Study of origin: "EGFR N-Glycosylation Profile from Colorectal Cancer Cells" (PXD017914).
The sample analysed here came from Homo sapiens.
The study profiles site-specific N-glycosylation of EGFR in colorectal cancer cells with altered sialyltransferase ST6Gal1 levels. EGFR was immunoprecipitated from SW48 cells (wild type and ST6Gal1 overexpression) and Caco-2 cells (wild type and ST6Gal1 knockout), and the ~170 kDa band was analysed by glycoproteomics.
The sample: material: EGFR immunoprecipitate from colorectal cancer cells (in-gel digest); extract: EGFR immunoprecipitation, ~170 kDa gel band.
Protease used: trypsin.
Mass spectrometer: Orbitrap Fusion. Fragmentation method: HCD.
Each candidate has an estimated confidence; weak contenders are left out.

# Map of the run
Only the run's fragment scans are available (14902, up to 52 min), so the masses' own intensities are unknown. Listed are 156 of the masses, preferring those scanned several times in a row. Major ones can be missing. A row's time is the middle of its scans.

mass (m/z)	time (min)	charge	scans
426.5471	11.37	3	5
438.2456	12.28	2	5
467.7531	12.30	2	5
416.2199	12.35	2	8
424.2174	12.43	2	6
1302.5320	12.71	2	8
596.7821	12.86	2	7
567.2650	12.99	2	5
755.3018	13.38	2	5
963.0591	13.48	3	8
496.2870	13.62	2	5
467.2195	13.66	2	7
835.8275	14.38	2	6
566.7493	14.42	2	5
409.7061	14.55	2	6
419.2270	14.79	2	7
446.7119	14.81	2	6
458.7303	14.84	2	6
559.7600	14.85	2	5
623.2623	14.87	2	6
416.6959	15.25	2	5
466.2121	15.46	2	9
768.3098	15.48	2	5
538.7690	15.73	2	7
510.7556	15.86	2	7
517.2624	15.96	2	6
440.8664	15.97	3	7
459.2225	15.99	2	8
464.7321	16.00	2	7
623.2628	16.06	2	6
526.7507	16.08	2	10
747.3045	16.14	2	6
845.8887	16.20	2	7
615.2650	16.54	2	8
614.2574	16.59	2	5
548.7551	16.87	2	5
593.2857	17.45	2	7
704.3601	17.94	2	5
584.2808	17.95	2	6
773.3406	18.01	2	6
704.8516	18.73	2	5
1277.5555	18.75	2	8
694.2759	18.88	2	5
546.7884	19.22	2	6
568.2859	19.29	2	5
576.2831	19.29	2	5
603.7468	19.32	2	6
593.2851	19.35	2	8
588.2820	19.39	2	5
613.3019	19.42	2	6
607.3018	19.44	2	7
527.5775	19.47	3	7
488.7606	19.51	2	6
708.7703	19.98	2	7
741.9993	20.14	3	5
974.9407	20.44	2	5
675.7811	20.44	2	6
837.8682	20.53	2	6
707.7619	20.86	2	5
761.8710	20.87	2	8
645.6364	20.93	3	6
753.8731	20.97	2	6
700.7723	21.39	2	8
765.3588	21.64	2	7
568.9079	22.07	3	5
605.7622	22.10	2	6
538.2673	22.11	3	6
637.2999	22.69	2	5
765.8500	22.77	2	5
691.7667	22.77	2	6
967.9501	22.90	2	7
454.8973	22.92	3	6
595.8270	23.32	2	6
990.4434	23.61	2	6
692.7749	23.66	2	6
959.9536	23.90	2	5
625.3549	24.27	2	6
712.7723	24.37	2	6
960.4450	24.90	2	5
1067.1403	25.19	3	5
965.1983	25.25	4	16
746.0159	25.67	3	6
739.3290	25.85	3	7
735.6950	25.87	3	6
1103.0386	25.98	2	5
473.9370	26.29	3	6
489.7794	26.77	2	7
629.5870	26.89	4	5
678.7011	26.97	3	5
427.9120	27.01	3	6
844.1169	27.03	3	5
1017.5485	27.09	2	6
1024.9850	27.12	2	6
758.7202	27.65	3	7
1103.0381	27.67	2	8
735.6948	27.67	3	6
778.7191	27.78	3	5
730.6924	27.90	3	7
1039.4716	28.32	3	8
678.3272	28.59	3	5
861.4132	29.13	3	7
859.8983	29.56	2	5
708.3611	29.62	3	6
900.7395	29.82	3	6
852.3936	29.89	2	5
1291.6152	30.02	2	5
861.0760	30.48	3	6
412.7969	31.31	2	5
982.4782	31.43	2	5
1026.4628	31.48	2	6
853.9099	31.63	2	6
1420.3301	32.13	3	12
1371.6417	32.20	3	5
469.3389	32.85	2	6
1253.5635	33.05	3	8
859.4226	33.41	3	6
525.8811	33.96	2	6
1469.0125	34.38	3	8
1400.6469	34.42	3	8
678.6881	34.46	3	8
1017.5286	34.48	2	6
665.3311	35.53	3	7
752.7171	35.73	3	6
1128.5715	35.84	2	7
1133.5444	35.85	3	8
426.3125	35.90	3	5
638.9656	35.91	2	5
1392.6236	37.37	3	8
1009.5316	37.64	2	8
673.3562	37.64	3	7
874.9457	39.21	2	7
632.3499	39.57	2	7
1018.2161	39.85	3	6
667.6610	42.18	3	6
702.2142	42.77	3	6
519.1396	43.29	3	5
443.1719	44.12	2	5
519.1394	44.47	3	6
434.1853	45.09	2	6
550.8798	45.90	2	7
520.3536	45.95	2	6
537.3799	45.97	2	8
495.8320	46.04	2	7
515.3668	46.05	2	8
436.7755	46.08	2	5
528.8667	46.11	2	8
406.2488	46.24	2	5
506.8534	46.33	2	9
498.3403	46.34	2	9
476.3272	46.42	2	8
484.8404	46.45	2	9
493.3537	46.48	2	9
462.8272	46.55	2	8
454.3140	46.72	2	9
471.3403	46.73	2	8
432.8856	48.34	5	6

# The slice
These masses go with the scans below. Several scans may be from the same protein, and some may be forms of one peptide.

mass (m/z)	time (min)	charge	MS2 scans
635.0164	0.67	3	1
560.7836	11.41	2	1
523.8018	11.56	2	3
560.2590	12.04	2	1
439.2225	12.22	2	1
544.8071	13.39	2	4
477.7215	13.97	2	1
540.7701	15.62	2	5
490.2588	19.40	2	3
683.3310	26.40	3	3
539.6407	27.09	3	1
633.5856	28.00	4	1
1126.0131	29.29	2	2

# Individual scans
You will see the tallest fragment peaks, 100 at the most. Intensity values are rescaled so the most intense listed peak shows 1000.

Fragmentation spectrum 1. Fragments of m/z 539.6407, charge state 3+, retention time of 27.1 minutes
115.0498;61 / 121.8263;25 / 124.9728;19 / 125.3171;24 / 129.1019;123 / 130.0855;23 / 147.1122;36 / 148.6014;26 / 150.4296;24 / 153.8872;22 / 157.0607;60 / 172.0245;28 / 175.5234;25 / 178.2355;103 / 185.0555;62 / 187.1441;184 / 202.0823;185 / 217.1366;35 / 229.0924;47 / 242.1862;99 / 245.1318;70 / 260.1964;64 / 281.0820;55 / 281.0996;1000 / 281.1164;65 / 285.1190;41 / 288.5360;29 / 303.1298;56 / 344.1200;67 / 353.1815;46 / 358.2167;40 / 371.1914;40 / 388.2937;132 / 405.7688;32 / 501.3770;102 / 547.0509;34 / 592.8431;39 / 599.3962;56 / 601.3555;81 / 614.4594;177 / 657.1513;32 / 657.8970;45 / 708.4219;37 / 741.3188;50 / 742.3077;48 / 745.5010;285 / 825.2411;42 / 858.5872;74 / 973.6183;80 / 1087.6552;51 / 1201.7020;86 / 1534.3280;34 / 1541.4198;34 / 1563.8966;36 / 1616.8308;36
Suggested sequence: SNTLNNDIMLIKLK (confident, 99%)
Protein: Serine protease 1 (PRSS1, P00760, Bos taurus), a common contaminant
Explained peaks: 147.1122 y1; 260.1964 y2; 388.2937 y3; 501.3770 y4; 614.4594 y5; 745.5010 y6; 858.5872 y7; 973.6183 y8; 1087.6552 y9; 1201.7020 y10; 601.3555 y10(2+); 657.8970 y11(2+); 708.4219 y12(2+); 202.0823 b2; 303.1298 b3; 129.1019 y1-18; 130.0855 y1-17; 242.1862 y2-18; 592.8431 y10-17(2+); 185.0555 b2-17; 285.1190 b3-18; 741.3188 b7-18; 742.3077 b7-17; 344.1200 internal NND; 358.2167 internal IML

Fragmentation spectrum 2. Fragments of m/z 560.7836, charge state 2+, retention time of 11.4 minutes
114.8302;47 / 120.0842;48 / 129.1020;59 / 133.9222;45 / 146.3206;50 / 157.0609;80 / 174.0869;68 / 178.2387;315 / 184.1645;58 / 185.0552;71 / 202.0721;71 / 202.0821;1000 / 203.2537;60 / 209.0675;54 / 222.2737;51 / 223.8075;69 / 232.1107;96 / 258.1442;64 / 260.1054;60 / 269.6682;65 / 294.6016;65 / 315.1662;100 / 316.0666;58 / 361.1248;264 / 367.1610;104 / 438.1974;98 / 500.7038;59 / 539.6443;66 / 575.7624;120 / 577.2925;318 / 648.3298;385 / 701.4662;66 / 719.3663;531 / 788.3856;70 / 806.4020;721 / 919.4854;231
Suggested sequence: KEGSSEISQR (fairly confident, 85%); else another sequence or form (doubtful, 15%)
Protein: Lysine-specific demethylase 7A (KDM7A, Q6ZMT4)
Explained peaks: 719.3663 y6; 806.4020 y7; 258.1442 b2; 315.1662 b3; 788.3856 y7-18

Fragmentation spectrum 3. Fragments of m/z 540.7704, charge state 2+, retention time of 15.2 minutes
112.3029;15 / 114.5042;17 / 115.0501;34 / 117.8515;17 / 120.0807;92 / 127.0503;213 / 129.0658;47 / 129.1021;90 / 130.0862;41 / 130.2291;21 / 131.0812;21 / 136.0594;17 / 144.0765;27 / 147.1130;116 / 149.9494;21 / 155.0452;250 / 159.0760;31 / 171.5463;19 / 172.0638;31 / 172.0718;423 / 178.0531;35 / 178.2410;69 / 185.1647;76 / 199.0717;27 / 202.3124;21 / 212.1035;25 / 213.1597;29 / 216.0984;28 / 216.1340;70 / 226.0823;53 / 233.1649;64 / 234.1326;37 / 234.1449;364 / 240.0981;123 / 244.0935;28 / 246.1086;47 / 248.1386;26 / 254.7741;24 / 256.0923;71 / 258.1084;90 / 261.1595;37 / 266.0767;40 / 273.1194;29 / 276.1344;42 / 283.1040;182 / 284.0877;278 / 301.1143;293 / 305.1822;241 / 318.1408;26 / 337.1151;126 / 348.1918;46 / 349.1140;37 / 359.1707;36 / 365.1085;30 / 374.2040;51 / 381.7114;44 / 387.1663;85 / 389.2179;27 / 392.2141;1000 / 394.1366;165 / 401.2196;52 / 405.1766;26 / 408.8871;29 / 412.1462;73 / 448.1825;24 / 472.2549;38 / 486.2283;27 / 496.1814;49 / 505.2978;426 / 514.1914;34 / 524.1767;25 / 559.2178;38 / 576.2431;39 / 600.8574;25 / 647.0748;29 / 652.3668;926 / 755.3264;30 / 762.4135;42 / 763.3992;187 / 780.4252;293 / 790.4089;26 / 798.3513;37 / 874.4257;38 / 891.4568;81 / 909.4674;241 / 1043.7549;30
Suggested sequence: GNEQFISASK (confident, 99%)
Protein: Serine protease 1 (PRSS1, P00760, Bos taurus), a common contaminant
Explained peaks: 147.1130 y1; 234.1449 y2; 305.1822 y3; 392.2141 y4; 505.2978 y5; 652.3668 y6; 780.4252 y7; 909.4674 y8; 172.0718 b2; 301.1143 b3; 576.2431 b5; 129.1021 y1-18; 130.0862 y1-17; 216.1340 y2-18; 374.2040 y4-18; 762.4135 y7-18; 763.3992 y7-17; 381.7114 y7-18(2+); 891.4568 y8-18; 155.0452 b2-17; 283.1040 b3-18; 284.0877 b3-17; 412.1462 b4-17; 559.2178 b5-17; 144.0765 a2; 273.1194 a3; 131.0812 internal SA-28; 159.0760 internal SA; 216.0984 internal NE-28; 226.0823 internal NE-18; 233.1649 internal FI-28; 240.0981 internal EQ-18; 244.0935 internal NE; 246.1086 internal SAS; 248.1386 internal QF-28; 258.1084 internal EQ; 261.1595 internal FI; 276.1344 internal QF; 348.1918 internal FIS; 387.1663 internal EQF-18; 389.2179 internal QFI; 405.1766 internal EQF; 120.0807 immonium F

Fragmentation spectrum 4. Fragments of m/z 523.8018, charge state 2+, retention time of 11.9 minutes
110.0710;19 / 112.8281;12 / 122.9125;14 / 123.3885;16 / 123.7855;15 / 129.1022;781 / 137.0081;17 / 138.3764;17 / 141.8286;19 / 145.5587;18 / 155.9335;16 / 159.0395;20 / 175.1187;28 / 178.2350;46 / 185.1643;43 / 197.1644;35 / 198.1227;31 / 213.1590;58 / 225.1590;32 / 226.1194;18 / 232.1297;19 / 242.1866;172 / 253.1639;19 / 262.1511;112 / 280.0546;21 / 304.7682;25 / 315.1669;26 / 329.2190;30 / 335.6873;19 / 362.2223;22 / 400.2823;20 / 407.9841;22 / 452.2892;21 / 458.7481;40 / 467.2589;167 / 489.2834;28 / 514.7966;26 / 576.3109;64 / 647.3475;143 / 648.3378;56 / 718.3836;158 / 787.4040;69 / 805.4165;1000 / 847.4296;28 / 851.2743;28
Suggested sequence: LKSAASLNSR (confident, 99%)
Protein: Serine protease 1 (PRSS1, P00760, Bos taurus), a common contaminant
Explained peaks: 175.1187 y1; 262.1511 y2; 489.2834 y4; 576.3109 y5; 647.3475 y6; 718.3836 y7; 805.4165 y8; 467.2589 y9(2+); 242.1866 b2; 329.2190 b3; 787.4040 y8-18; 458.7481 y9-17(2+); 225.1590 b2-17; 514.7966 p-18(2+); 315.1669 internal SLN

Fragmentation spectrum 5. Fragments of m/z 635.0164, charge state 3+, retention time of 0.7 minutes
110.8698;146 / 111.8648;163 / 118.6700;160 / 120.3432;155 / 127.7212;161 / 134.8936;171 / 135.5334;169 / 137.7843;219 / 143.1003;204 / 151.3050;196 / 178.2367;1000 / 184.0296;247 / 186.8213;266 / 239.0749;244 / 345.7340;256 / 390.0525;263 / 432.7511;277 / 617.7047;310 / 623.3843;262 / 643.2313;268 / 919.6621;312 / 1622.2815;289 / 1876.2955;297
Suggested sequence: no confident match

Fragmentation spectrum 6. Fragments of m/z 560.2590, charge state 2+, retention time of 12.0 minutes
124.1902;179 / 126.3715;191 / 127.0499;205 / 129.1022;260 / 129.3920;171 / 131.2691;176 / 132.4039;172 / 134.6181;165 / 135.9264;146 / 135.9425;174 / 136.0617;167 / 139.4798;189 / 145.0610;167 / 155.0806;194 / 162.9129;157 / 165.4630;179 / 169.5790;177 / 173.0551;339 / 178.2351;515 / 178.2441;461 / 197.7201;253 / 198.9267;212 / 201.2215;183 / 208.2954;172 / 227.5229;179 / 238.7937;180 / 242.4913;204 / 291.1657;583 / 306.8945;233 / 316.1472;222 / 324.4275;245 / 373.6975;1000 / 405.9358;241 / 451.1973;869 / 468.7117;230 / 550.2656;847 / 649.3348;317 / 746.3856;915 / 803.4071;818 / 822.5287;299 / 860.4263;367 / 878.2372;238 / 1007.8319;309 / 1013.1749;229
Suggested sequence: GDSGGPVVC(+57.02)SGK (confident, 99%)
Protein: Serine protease 1 (PRSS1, P00760, Bos taurus), a common contaminant
Explained peaks: 291.1657 y3; 451.1973 y4; 550.2656 y5; 649.3348 y6; 746.3856 y7; 373.6975 y7(2+); 803.4071 y8; 860.4263 y9; 173.0551 b2; 129.1022 y1-18; 145.0610 a2; 155.0806 internal GP

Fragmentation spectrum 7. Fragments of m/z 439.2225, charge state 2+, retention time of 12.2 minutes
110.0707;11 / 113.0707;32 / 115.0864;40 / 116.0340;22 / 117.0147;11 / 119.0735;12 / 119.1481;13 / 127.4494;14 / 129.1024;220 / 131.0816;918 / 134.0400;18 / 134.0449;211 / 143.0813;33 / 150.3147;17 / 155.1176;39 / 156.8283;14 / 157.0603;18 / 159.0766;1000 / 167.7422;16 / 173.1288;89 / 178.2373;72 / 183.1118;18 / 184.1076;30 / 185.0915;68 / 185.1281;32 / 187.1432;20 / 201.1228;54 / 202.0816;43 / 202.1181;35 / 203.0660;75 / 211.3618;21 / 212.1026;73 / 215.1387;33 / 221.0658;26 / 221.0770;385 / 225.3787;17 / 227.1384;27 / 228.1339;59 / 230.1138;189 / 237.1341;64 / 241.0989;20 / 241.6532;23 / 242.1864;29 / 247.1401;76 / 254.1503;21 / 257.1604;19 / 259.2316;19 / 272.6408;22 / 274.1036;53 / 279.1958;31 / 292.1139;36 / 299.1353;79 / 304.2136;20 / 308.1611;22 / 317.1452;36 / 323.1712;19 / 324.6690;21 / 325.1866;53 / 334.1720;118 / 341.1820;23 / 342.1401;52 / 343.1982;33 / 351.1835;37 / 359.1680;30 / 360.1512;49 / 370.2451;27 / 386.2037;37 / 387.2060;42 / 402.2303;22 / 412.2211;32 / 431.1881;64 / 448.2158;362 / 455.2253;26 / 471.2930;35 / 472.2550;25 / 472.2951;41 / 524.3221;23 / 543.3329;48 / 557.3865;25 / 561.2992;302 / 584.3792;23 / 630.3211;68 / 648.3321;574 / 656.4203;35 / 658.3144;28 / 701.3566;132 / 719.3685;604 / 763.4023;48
Suggested sequence: ASALSDASR (leaning, 80%); else another sequence or form (doubtful, 20%)
Protein: TBC1 domain family member 31 (TBC1D31, Q96DN5), if the peptide is right
Explained peaks: 448.2158 y4; 648.3321 y6; 324.6690 y6(2+); 719.3685 y7; 159.0766 b2; 230.1138 b3; 343.1982 b4; 431.1881 y4-17; 630.3211 y6-18; 701.3566 y7-18; 351.1835 y7-18(2+); 212.1026 b3-18; 325.1866 b4-18; 412.2211 b5-18; 131.0816 a2; 202.1181 a3; 173.1288 internal LS-28; 183.1118 internal LS-18; 185.1281 internal AL; 201.1228 internal LS; 203.0660 internal SD; 274.1036 internal SDA

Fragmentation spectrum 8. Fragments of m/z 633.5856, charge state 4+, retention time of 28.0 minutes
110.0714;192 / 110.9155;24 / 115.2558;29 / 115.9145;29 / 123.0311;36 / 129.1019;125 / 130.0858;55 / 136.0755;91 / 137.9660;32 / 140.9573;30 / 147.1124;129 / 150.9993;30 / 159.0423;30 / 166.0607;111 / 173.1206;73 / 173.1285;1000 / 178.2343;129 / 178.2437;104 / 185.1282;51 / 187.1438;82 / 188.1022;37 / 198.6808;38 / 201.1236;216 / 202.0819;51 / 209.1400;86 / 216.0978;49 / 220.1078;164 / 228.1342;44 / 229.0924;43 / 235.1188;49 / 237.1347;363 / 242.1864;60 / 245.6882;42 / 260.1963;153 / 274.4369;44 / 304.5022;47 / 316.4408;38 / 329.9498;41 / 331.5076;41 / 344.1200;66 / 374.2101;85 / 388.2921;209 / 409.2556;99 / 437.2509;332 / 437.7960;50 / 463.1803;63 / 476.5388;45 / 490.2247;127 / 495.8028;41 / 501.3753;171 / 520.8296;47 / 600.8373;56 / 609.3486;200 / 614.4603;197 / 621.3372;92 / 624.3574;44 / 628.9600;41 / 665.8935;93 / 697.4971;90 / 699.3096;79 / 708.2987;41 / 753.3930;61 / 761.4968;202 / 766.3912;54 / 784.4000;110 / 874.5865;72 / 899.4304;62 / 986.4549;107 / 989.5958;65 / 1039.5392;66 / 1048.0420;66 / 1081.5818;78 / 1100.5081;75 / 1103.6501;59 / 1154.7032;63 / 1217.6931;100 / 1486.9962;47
Compared with scan 1, this peptide measures about 914.41 Da heavier. Recurring here: scan 1's y1, y2, y3, y4 and y5.
Suggested sequence: SIVHPSYN(+0.98)SNTLNNDIM(+15.99)LIKLK (fairly confident, 95%); else SIVHPSYNSN(+0.98)TLNNDIM(+15.99)LIKLK (doubtful, 5%)
The doubt is over which residue is modified.
Protein: Serine protease 1 (PRSS1, P00760, Bos taurus), a common contaminant
Explained peaks under the best match: 147.1124 y1; 260.1963 y2; 388.2921 y3; 501.3753 y4; 614.4603 y5; 761.4968 y6; 874.5865 y7; 437.7960 y7(2+); 989.5958 y8; 1103.6501 y9; 1217.6931 y10; 609.3486 y10(2+); 665.8935 y11(2+); 1048.0420 y18(2+); 201.1236 b2; 437.2509 b4; 621.3372 b6; 784.4000 b7; 899.4304 b8; 986.4549 b9; 1100.5081 b10; 129.1019 y1-18; 130.0858 y1-17; 242.1864 y2-18; 697.4971 y6-64; 600.8373 y10-17(2+); 1039.5392 y18-17(2+); 766.3912 b7-18; 173.1285 a2; 409.2556 a4; 188.1022 internal NT-28; 202.0819 internal SN; 209.1400 internal VH-28; 216.0978 internal NT; 228.1342 internal LN; 229.0924 internal NN; 235.1188 internal HP; 237.1347 internal VH; 344.1200 internal NND; 374.2101 internal IM(+15.99)L; 463.1803 internal PSYN(+0.98); 110.0714 immonium H; 136.0755 immonium Y

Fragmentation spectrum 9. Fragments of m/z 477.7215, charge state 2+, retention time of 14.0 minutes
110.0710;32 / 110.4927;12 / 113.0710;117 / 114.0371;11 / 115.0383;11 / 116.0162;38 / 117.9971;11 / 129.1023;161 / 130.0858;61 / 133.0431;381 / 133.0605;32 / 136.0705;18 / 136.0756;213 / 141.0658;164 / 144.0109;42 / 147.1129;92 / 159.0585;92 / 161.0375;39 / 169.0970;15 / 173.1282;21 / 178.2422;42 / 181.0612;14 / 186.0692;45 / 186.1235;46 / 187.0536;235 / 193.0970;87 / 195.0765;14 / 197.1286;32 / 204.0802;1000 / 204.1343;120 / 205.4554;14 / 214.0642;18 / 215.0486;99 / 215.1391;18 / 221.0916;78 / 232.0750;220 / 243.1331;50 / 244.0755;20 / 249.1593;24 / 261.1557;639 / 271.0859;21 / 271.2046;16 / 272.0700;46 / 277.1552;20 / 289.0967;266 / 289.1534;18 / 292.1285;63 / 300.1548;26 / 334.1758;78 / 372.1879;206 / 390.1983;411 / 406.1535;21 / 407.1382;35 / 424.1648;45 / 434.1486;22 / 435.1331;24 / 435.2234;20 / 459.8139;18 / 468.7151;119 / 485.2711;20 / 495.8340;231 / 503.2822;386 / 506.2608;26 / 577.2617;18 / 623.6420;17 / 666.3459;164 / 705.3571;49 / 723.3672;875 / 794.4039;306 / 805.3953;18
Suggested sequence: C(+57.02)AGYLEGGK (confident, 99%)
Protein: Serine protease 1 (PRSS1, P00760, Bos taurus), a common contaminant
Explained peaks: 147.1129 y1; 204.1343 y2; 261.1557 y3; 390.1983 y4; 503.2822 y5; 666.3459 y6; 723.3672 y7; 794.4039 y8; 232.0750 b2; 289.0967 b3; 129.1023 y1-18; 130.0858 y1-17; 186.1235 y2-18; 372.1879 y4-18; 485.2711 y5-18; 705.3571 y7-18; 214.0642 b2-18; 271.0859 b3-18; 434.1486 b4-18; 133.0431 a1; 204.0802 a2; 468.7151 p-18(2+); 193.0970 internal GY-28; 215.1391 internal LE-28; 221.0916 internal GY; 243.1331 internal LE; 249.1593 internal YL-28; 277.1552 internal YL; 292.1285 internal AGY; 300.1548 internal LEG; 334.1758 internal GYL; 136.0756 immonium Y

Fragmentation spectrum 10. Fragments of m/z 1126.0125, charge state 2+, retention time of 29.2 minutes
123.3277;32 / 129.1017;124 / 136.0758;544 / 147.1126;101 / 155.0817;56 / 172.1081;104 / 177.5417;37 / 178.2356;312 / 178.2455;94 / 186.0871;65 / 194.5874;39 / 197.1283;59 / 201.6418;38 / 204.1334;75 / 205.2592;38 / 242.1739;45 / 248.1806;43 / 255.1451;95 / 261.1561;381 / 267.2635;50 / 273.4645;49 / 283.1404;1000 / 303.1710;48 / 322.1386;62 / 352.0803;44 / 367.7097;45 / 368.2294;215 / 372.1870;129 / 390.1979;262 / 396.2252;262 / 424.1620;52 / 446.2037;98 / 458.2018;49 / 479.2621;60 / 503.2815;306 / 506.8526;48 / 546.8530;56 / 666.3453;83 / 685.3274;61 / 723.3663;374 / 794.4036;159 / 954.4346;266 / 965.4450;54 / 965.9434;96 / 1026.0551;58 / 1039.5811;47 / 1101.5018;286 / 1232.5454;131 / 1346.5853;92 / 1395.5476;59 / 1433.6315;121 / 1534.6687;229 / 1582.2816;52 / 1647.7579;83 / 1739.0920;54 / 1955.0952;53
Compared with scan 9, the neutral mass is about 1296.58 Da heavier. Shared peaks include that scan's y1, y2, y3, y4, y5, y6, y7 and y8.
Suggested sequence: SAYPGQITSNMFC(+57.02)AGYLEGGK (confident, 99%)
Protein: Serine protease 1 (PRSS1, P00760, Bos taurus), a common contaminant
Explained peaks: 147.1126 y1; 204.1334 y2; 261.1561 y3; 390.1979 y4; 503.2815 y5; 666.3453 y6; 723.3663 y7; 794.4036 y8; 954.4346 y9; 1101.5018 y10; 1232.5454 y11; 1346.5853 y12; 1534.6687 y14; 1647.7579 y15; 965.4450 y18(2+); 322.1386 b3; 129.1017 y1-18; 372.1870 y4-18; 458.2018 b5-18; 155.0817 internal PG; 186.0871 internal GQ; 283.1404 internal PGQ; 396.2252 internal PGQI; 446.2037 internal YPGQ; 136.0758 immonium Y; 965.9434 y18(2+) M+1

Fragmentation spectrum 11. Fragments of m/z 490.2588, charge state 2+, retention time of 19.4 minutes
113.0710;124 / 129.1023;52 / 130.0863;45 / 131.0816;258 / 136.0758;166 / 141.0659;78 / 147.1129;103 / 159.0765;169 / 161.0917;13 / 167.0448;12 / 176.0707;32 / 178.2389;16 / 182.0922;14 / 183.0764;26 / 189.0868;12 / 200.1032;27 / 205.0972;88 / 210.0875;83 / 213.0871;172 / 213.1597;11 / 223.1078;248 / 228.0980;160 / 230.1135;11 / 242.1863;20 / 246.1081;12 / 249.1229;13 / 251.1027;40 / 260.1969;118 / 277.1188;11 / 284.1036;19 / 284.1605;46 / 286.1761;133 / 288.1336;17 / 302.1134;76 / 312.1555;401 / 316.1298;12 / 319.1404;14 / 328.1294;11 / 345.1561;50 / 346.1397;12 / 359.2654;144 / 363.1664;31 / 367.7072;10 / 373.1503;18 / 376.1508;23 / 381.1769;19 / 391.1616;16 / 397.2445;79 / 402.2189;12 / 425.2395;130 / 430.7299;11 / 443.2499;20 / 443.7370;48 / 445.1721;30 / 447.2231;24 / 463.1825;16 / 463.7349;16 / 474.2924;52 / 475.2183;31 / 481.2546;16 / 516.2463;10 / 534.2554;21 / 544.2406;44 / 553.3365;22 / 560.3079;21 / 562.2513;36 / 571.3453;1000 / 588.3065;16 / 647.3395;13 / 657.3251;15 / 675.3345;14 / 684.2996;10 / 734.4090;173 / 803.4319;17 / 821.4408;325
Suggested sequence: GTSYPDVLK (confident, 99%)
Protein: Serine protease 1 (PRSS1, P00760, Bos taurus), a common contaminant
Explained peaks: 147.1129 y1; 260.1969 y2; 359.2654 y3; 474.2924 y4; 571.3453 y5; 286.1761 y5(2+); 734.4090 y6; 367.7072 y6(2+); 821.4408 y7; 159.0765 b2; 246.1081 b3; 129.1023 y1-18; 130.0863 y1-17; 242.1863 y2-18; 553.3365 y5-18; 803.4319 y7-18; 402.2189 y7-18(2+); 141.0659 b2-18; 228.0980 b3-18; 391.1616 b4-18; 131.0816 a2; 481.2546 p-18(2+); 161.0917 internal TS-28; 189.0868 internal TS; 213.0871 internal PD; 213.1597 internal VL; 223.1078 internal SY-28; 251.1027 internal SY; 312.1555 internal PDV; 376.1508 internal YPD; 425.2395 internal PDVL; 463.1825 internal SYPD; 475.2183 internal YPDV; 136.0758 immonium Y

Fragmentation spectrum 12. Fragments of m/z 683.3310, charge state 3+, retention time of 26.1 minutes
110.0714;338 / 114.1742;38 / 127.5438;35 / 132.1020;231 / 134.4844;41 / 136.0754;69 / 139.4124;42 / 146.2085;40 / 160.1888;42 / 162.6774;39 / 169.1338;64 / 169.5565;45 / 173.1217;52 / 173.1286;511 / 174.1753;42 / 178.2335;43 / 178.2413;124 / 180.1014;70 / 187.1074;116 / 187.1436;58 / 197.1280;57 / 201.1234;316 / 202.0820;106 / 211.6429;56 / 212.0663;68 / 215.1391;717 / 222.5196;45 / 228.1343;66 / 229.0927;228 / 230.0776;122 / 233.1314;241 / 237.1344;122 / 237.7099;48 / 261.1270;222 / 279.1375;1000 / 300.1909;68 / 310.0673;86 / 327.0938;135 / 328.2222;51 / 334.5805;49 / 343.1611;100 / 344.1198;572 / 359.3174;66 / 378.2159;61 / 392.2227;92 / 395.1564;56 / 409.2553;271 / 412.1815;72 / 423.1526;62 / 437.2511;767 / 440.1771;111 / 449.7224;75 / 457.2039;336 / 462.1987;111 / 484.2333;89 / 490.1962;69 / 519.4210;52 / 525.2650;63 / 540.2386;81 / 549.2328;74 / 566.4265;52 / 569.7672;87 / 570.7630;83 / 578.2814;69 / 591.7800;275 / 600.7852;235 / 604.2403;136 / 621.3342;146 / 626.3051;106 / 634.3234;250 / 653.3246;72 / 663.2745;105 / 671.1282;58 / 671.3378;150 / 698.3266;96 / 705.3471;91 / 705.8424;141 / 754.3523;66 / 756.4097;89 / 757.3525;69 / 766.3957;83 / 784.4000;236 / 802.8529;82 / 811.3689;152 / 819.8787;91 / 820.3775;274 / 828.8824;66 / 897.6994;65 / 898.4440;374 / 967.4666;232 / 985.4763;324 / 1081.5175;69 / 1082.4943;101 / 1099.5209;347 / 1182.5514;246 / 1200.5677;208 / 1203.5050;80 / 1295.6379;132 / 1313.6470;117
Compared with scan 8, this peptide measures about 483.34 Da lighter. Shared peaks include scan 8's b2, b4, b6 and b7.
Suggested sequence: SIVHPSYNSNTLNNDIM(+15.99)L (confident, 99%)
Protein: Serine protease 1 (PRSS1, P00760, Bos taurus), a common contaminant
Explained peaks: 132.1020 y1; 279.1375 y2; 392.2227 y3; 201.1234 b2; 300.1909 b3; 437.2511 b4; 621.3342 b6; 784.4000 b7; 898.4440 b8; 449.7224 b8(2+); 985.4763 b9; 1099.5209 b10; 1200.5677 b11; 600.7852 b11(2+); 1313.6470 b12; 828.8824 b15(2+); 215.1391 y2-64; 261.1270 y2-18; 328.2222 y3-64; 671.3378 y6-64; 766.3957 b7-18; 967.4666 b9-18; 484.2333 b9-18(2+); 1081.5175 b10-18; 1082.4943 b10-17; 1182.5514 b11-18; 591.7800 b11-18(2+); 1295.6379 b12-18; 705.3471 b13-18(2+); 705.8424 b13-17(2+); 819.8787 b15-18(2+); 820.3775 b15-17(2+); 173.1286 a2; 409.2553 a4; 756.4097 a7; 202.0820 internal NS; 228.1343 internal LN; 229.0927 internal NN; 230.0776 internal ND; 237.1344 internal VH; 343.1611 internal NDI; 344.1198 internal NND; 457.2039 internal LNND; 462.1987 internal PSYN; 490.1962 internal NDIM(+15.99); 549.2328 internal PSYNS; 663.2745 internal PSYNSN; 110.0714 immonium H; 136.0754 immonium Y

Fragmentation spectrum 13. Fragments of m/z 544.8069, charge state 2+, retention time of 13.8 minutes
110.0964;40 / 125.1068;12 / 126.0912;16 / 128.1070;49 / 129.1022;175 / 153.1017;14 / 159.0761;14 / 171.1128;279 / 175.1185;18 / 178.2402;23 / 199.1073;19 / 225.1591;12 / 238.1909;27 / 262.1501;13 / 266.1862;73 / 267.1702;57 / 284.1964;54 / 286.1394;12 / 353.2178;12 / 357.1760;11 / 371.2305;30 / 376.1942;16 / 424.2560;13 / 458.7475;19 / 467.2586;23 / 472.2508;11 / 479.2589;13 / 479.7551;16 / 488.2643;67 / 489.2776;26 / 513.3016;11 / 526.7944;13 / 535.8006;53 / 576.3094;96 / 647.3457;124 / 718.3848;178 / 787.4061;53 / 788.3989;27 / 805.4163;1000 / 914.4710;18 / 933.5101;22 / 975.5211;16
Relative to scan 4, this peptide measures about 42.01 Da heavier. The peaks in common include that scan's y1, y2, y4, y5, y6, y7, y8 and y9(2+). Shifted by that mass: scan 4's b2 to 284.1964, b3 to 371.2305.
Suggested sequence: (+42.01)-LKSAASLNSR (leaning, 80%); else another sequence or form (doubtful, 20%)
Protein: Serine protease 1 (PRSS1, P00760, Bos taurus), a common contaminant, if the peptide is right
Explained peaks: 175.1185 y1; 262.1501 y2; 376.1942 y3; 489.2776 y4; 576.3094 y5; 647.3457 y6; 718.3848 y7; 805.4163 y8; 933.5101 y9; 467.2586 y9(2+); 284.1964 b2; 371.2305 b3; 513.3016 b5; 472.2508 y4-17; 787.4061 y8-18; 458.7475 y9-17(2+); 266.1862 b2-18; 267.1702 b2-17; 353.2178 b3-18; 424.2560 b4-18; 128.1070 a1; 535.8006 p-18(2+); 159.0761 internal SA

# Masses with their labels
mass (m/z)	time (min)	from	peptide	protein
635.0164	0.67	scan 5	unknown	-
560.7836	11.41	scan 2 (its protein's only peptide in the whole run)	KEGSSEISQR	KDM7A (rests on one peptide)
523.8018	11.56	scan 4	LKSAASLNSR	PRSS1 of Bos taurus, a contaminant
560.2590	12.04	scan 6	GDSGGPVVC(+57.02)SGK	PRSS1 of Bos taurus, a contaminant
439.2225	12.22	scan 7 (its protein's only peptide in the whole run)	ASALSDASR (uncertain)	TBC1D31, if the peptide is right (rests on one peptide)
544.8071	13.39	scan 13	(+42.01)-LKSAASLNSR (uncertain)	PRSS1 of Bos taurus, a contaminant, if the peptide is right
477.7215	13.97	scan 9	C(+57.02)AGYLEGGK	PRSS1 of Bos taurus, a contaminant
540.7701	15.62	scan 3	GNEQFISASK	PRSS1 of Bos taurus, a contaminant
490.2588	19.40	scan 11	GTSYPDVLK	PRSS1 of Bos taurus, a contaminant
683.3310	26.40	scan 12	SIVHPSYNSNTLNNDIM(+15.99)L	PRSS1 of Bos taurus, a contaminant
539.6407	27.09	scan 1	SNTLNNDIMLIKLK	PRSS1 of Bos taurus, a contaminant
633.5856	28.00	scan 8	SIVHPSYN(+0.98)SNTLNNDIM(+15.99)LIKLK (site uncertain)	PRSS1 of Bos taurus, a contaminant
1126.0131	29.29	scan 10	SAYPGQITSNMFC(+57.02)AGYLEGGK	PRSS1 of Bos taurus, a contaminant

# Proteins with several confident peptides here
- Scans 1, 3, 4, 6, 8, 9, 10, 11 and 12: 9 peptides of Serine protease 1 (PRSS1, P00760, Bos taurus), a common contaminant. These scans cover residues 83-122, 151-159, 173-193 and 198-209 of its 246 residues. Scan 13 may belong here too.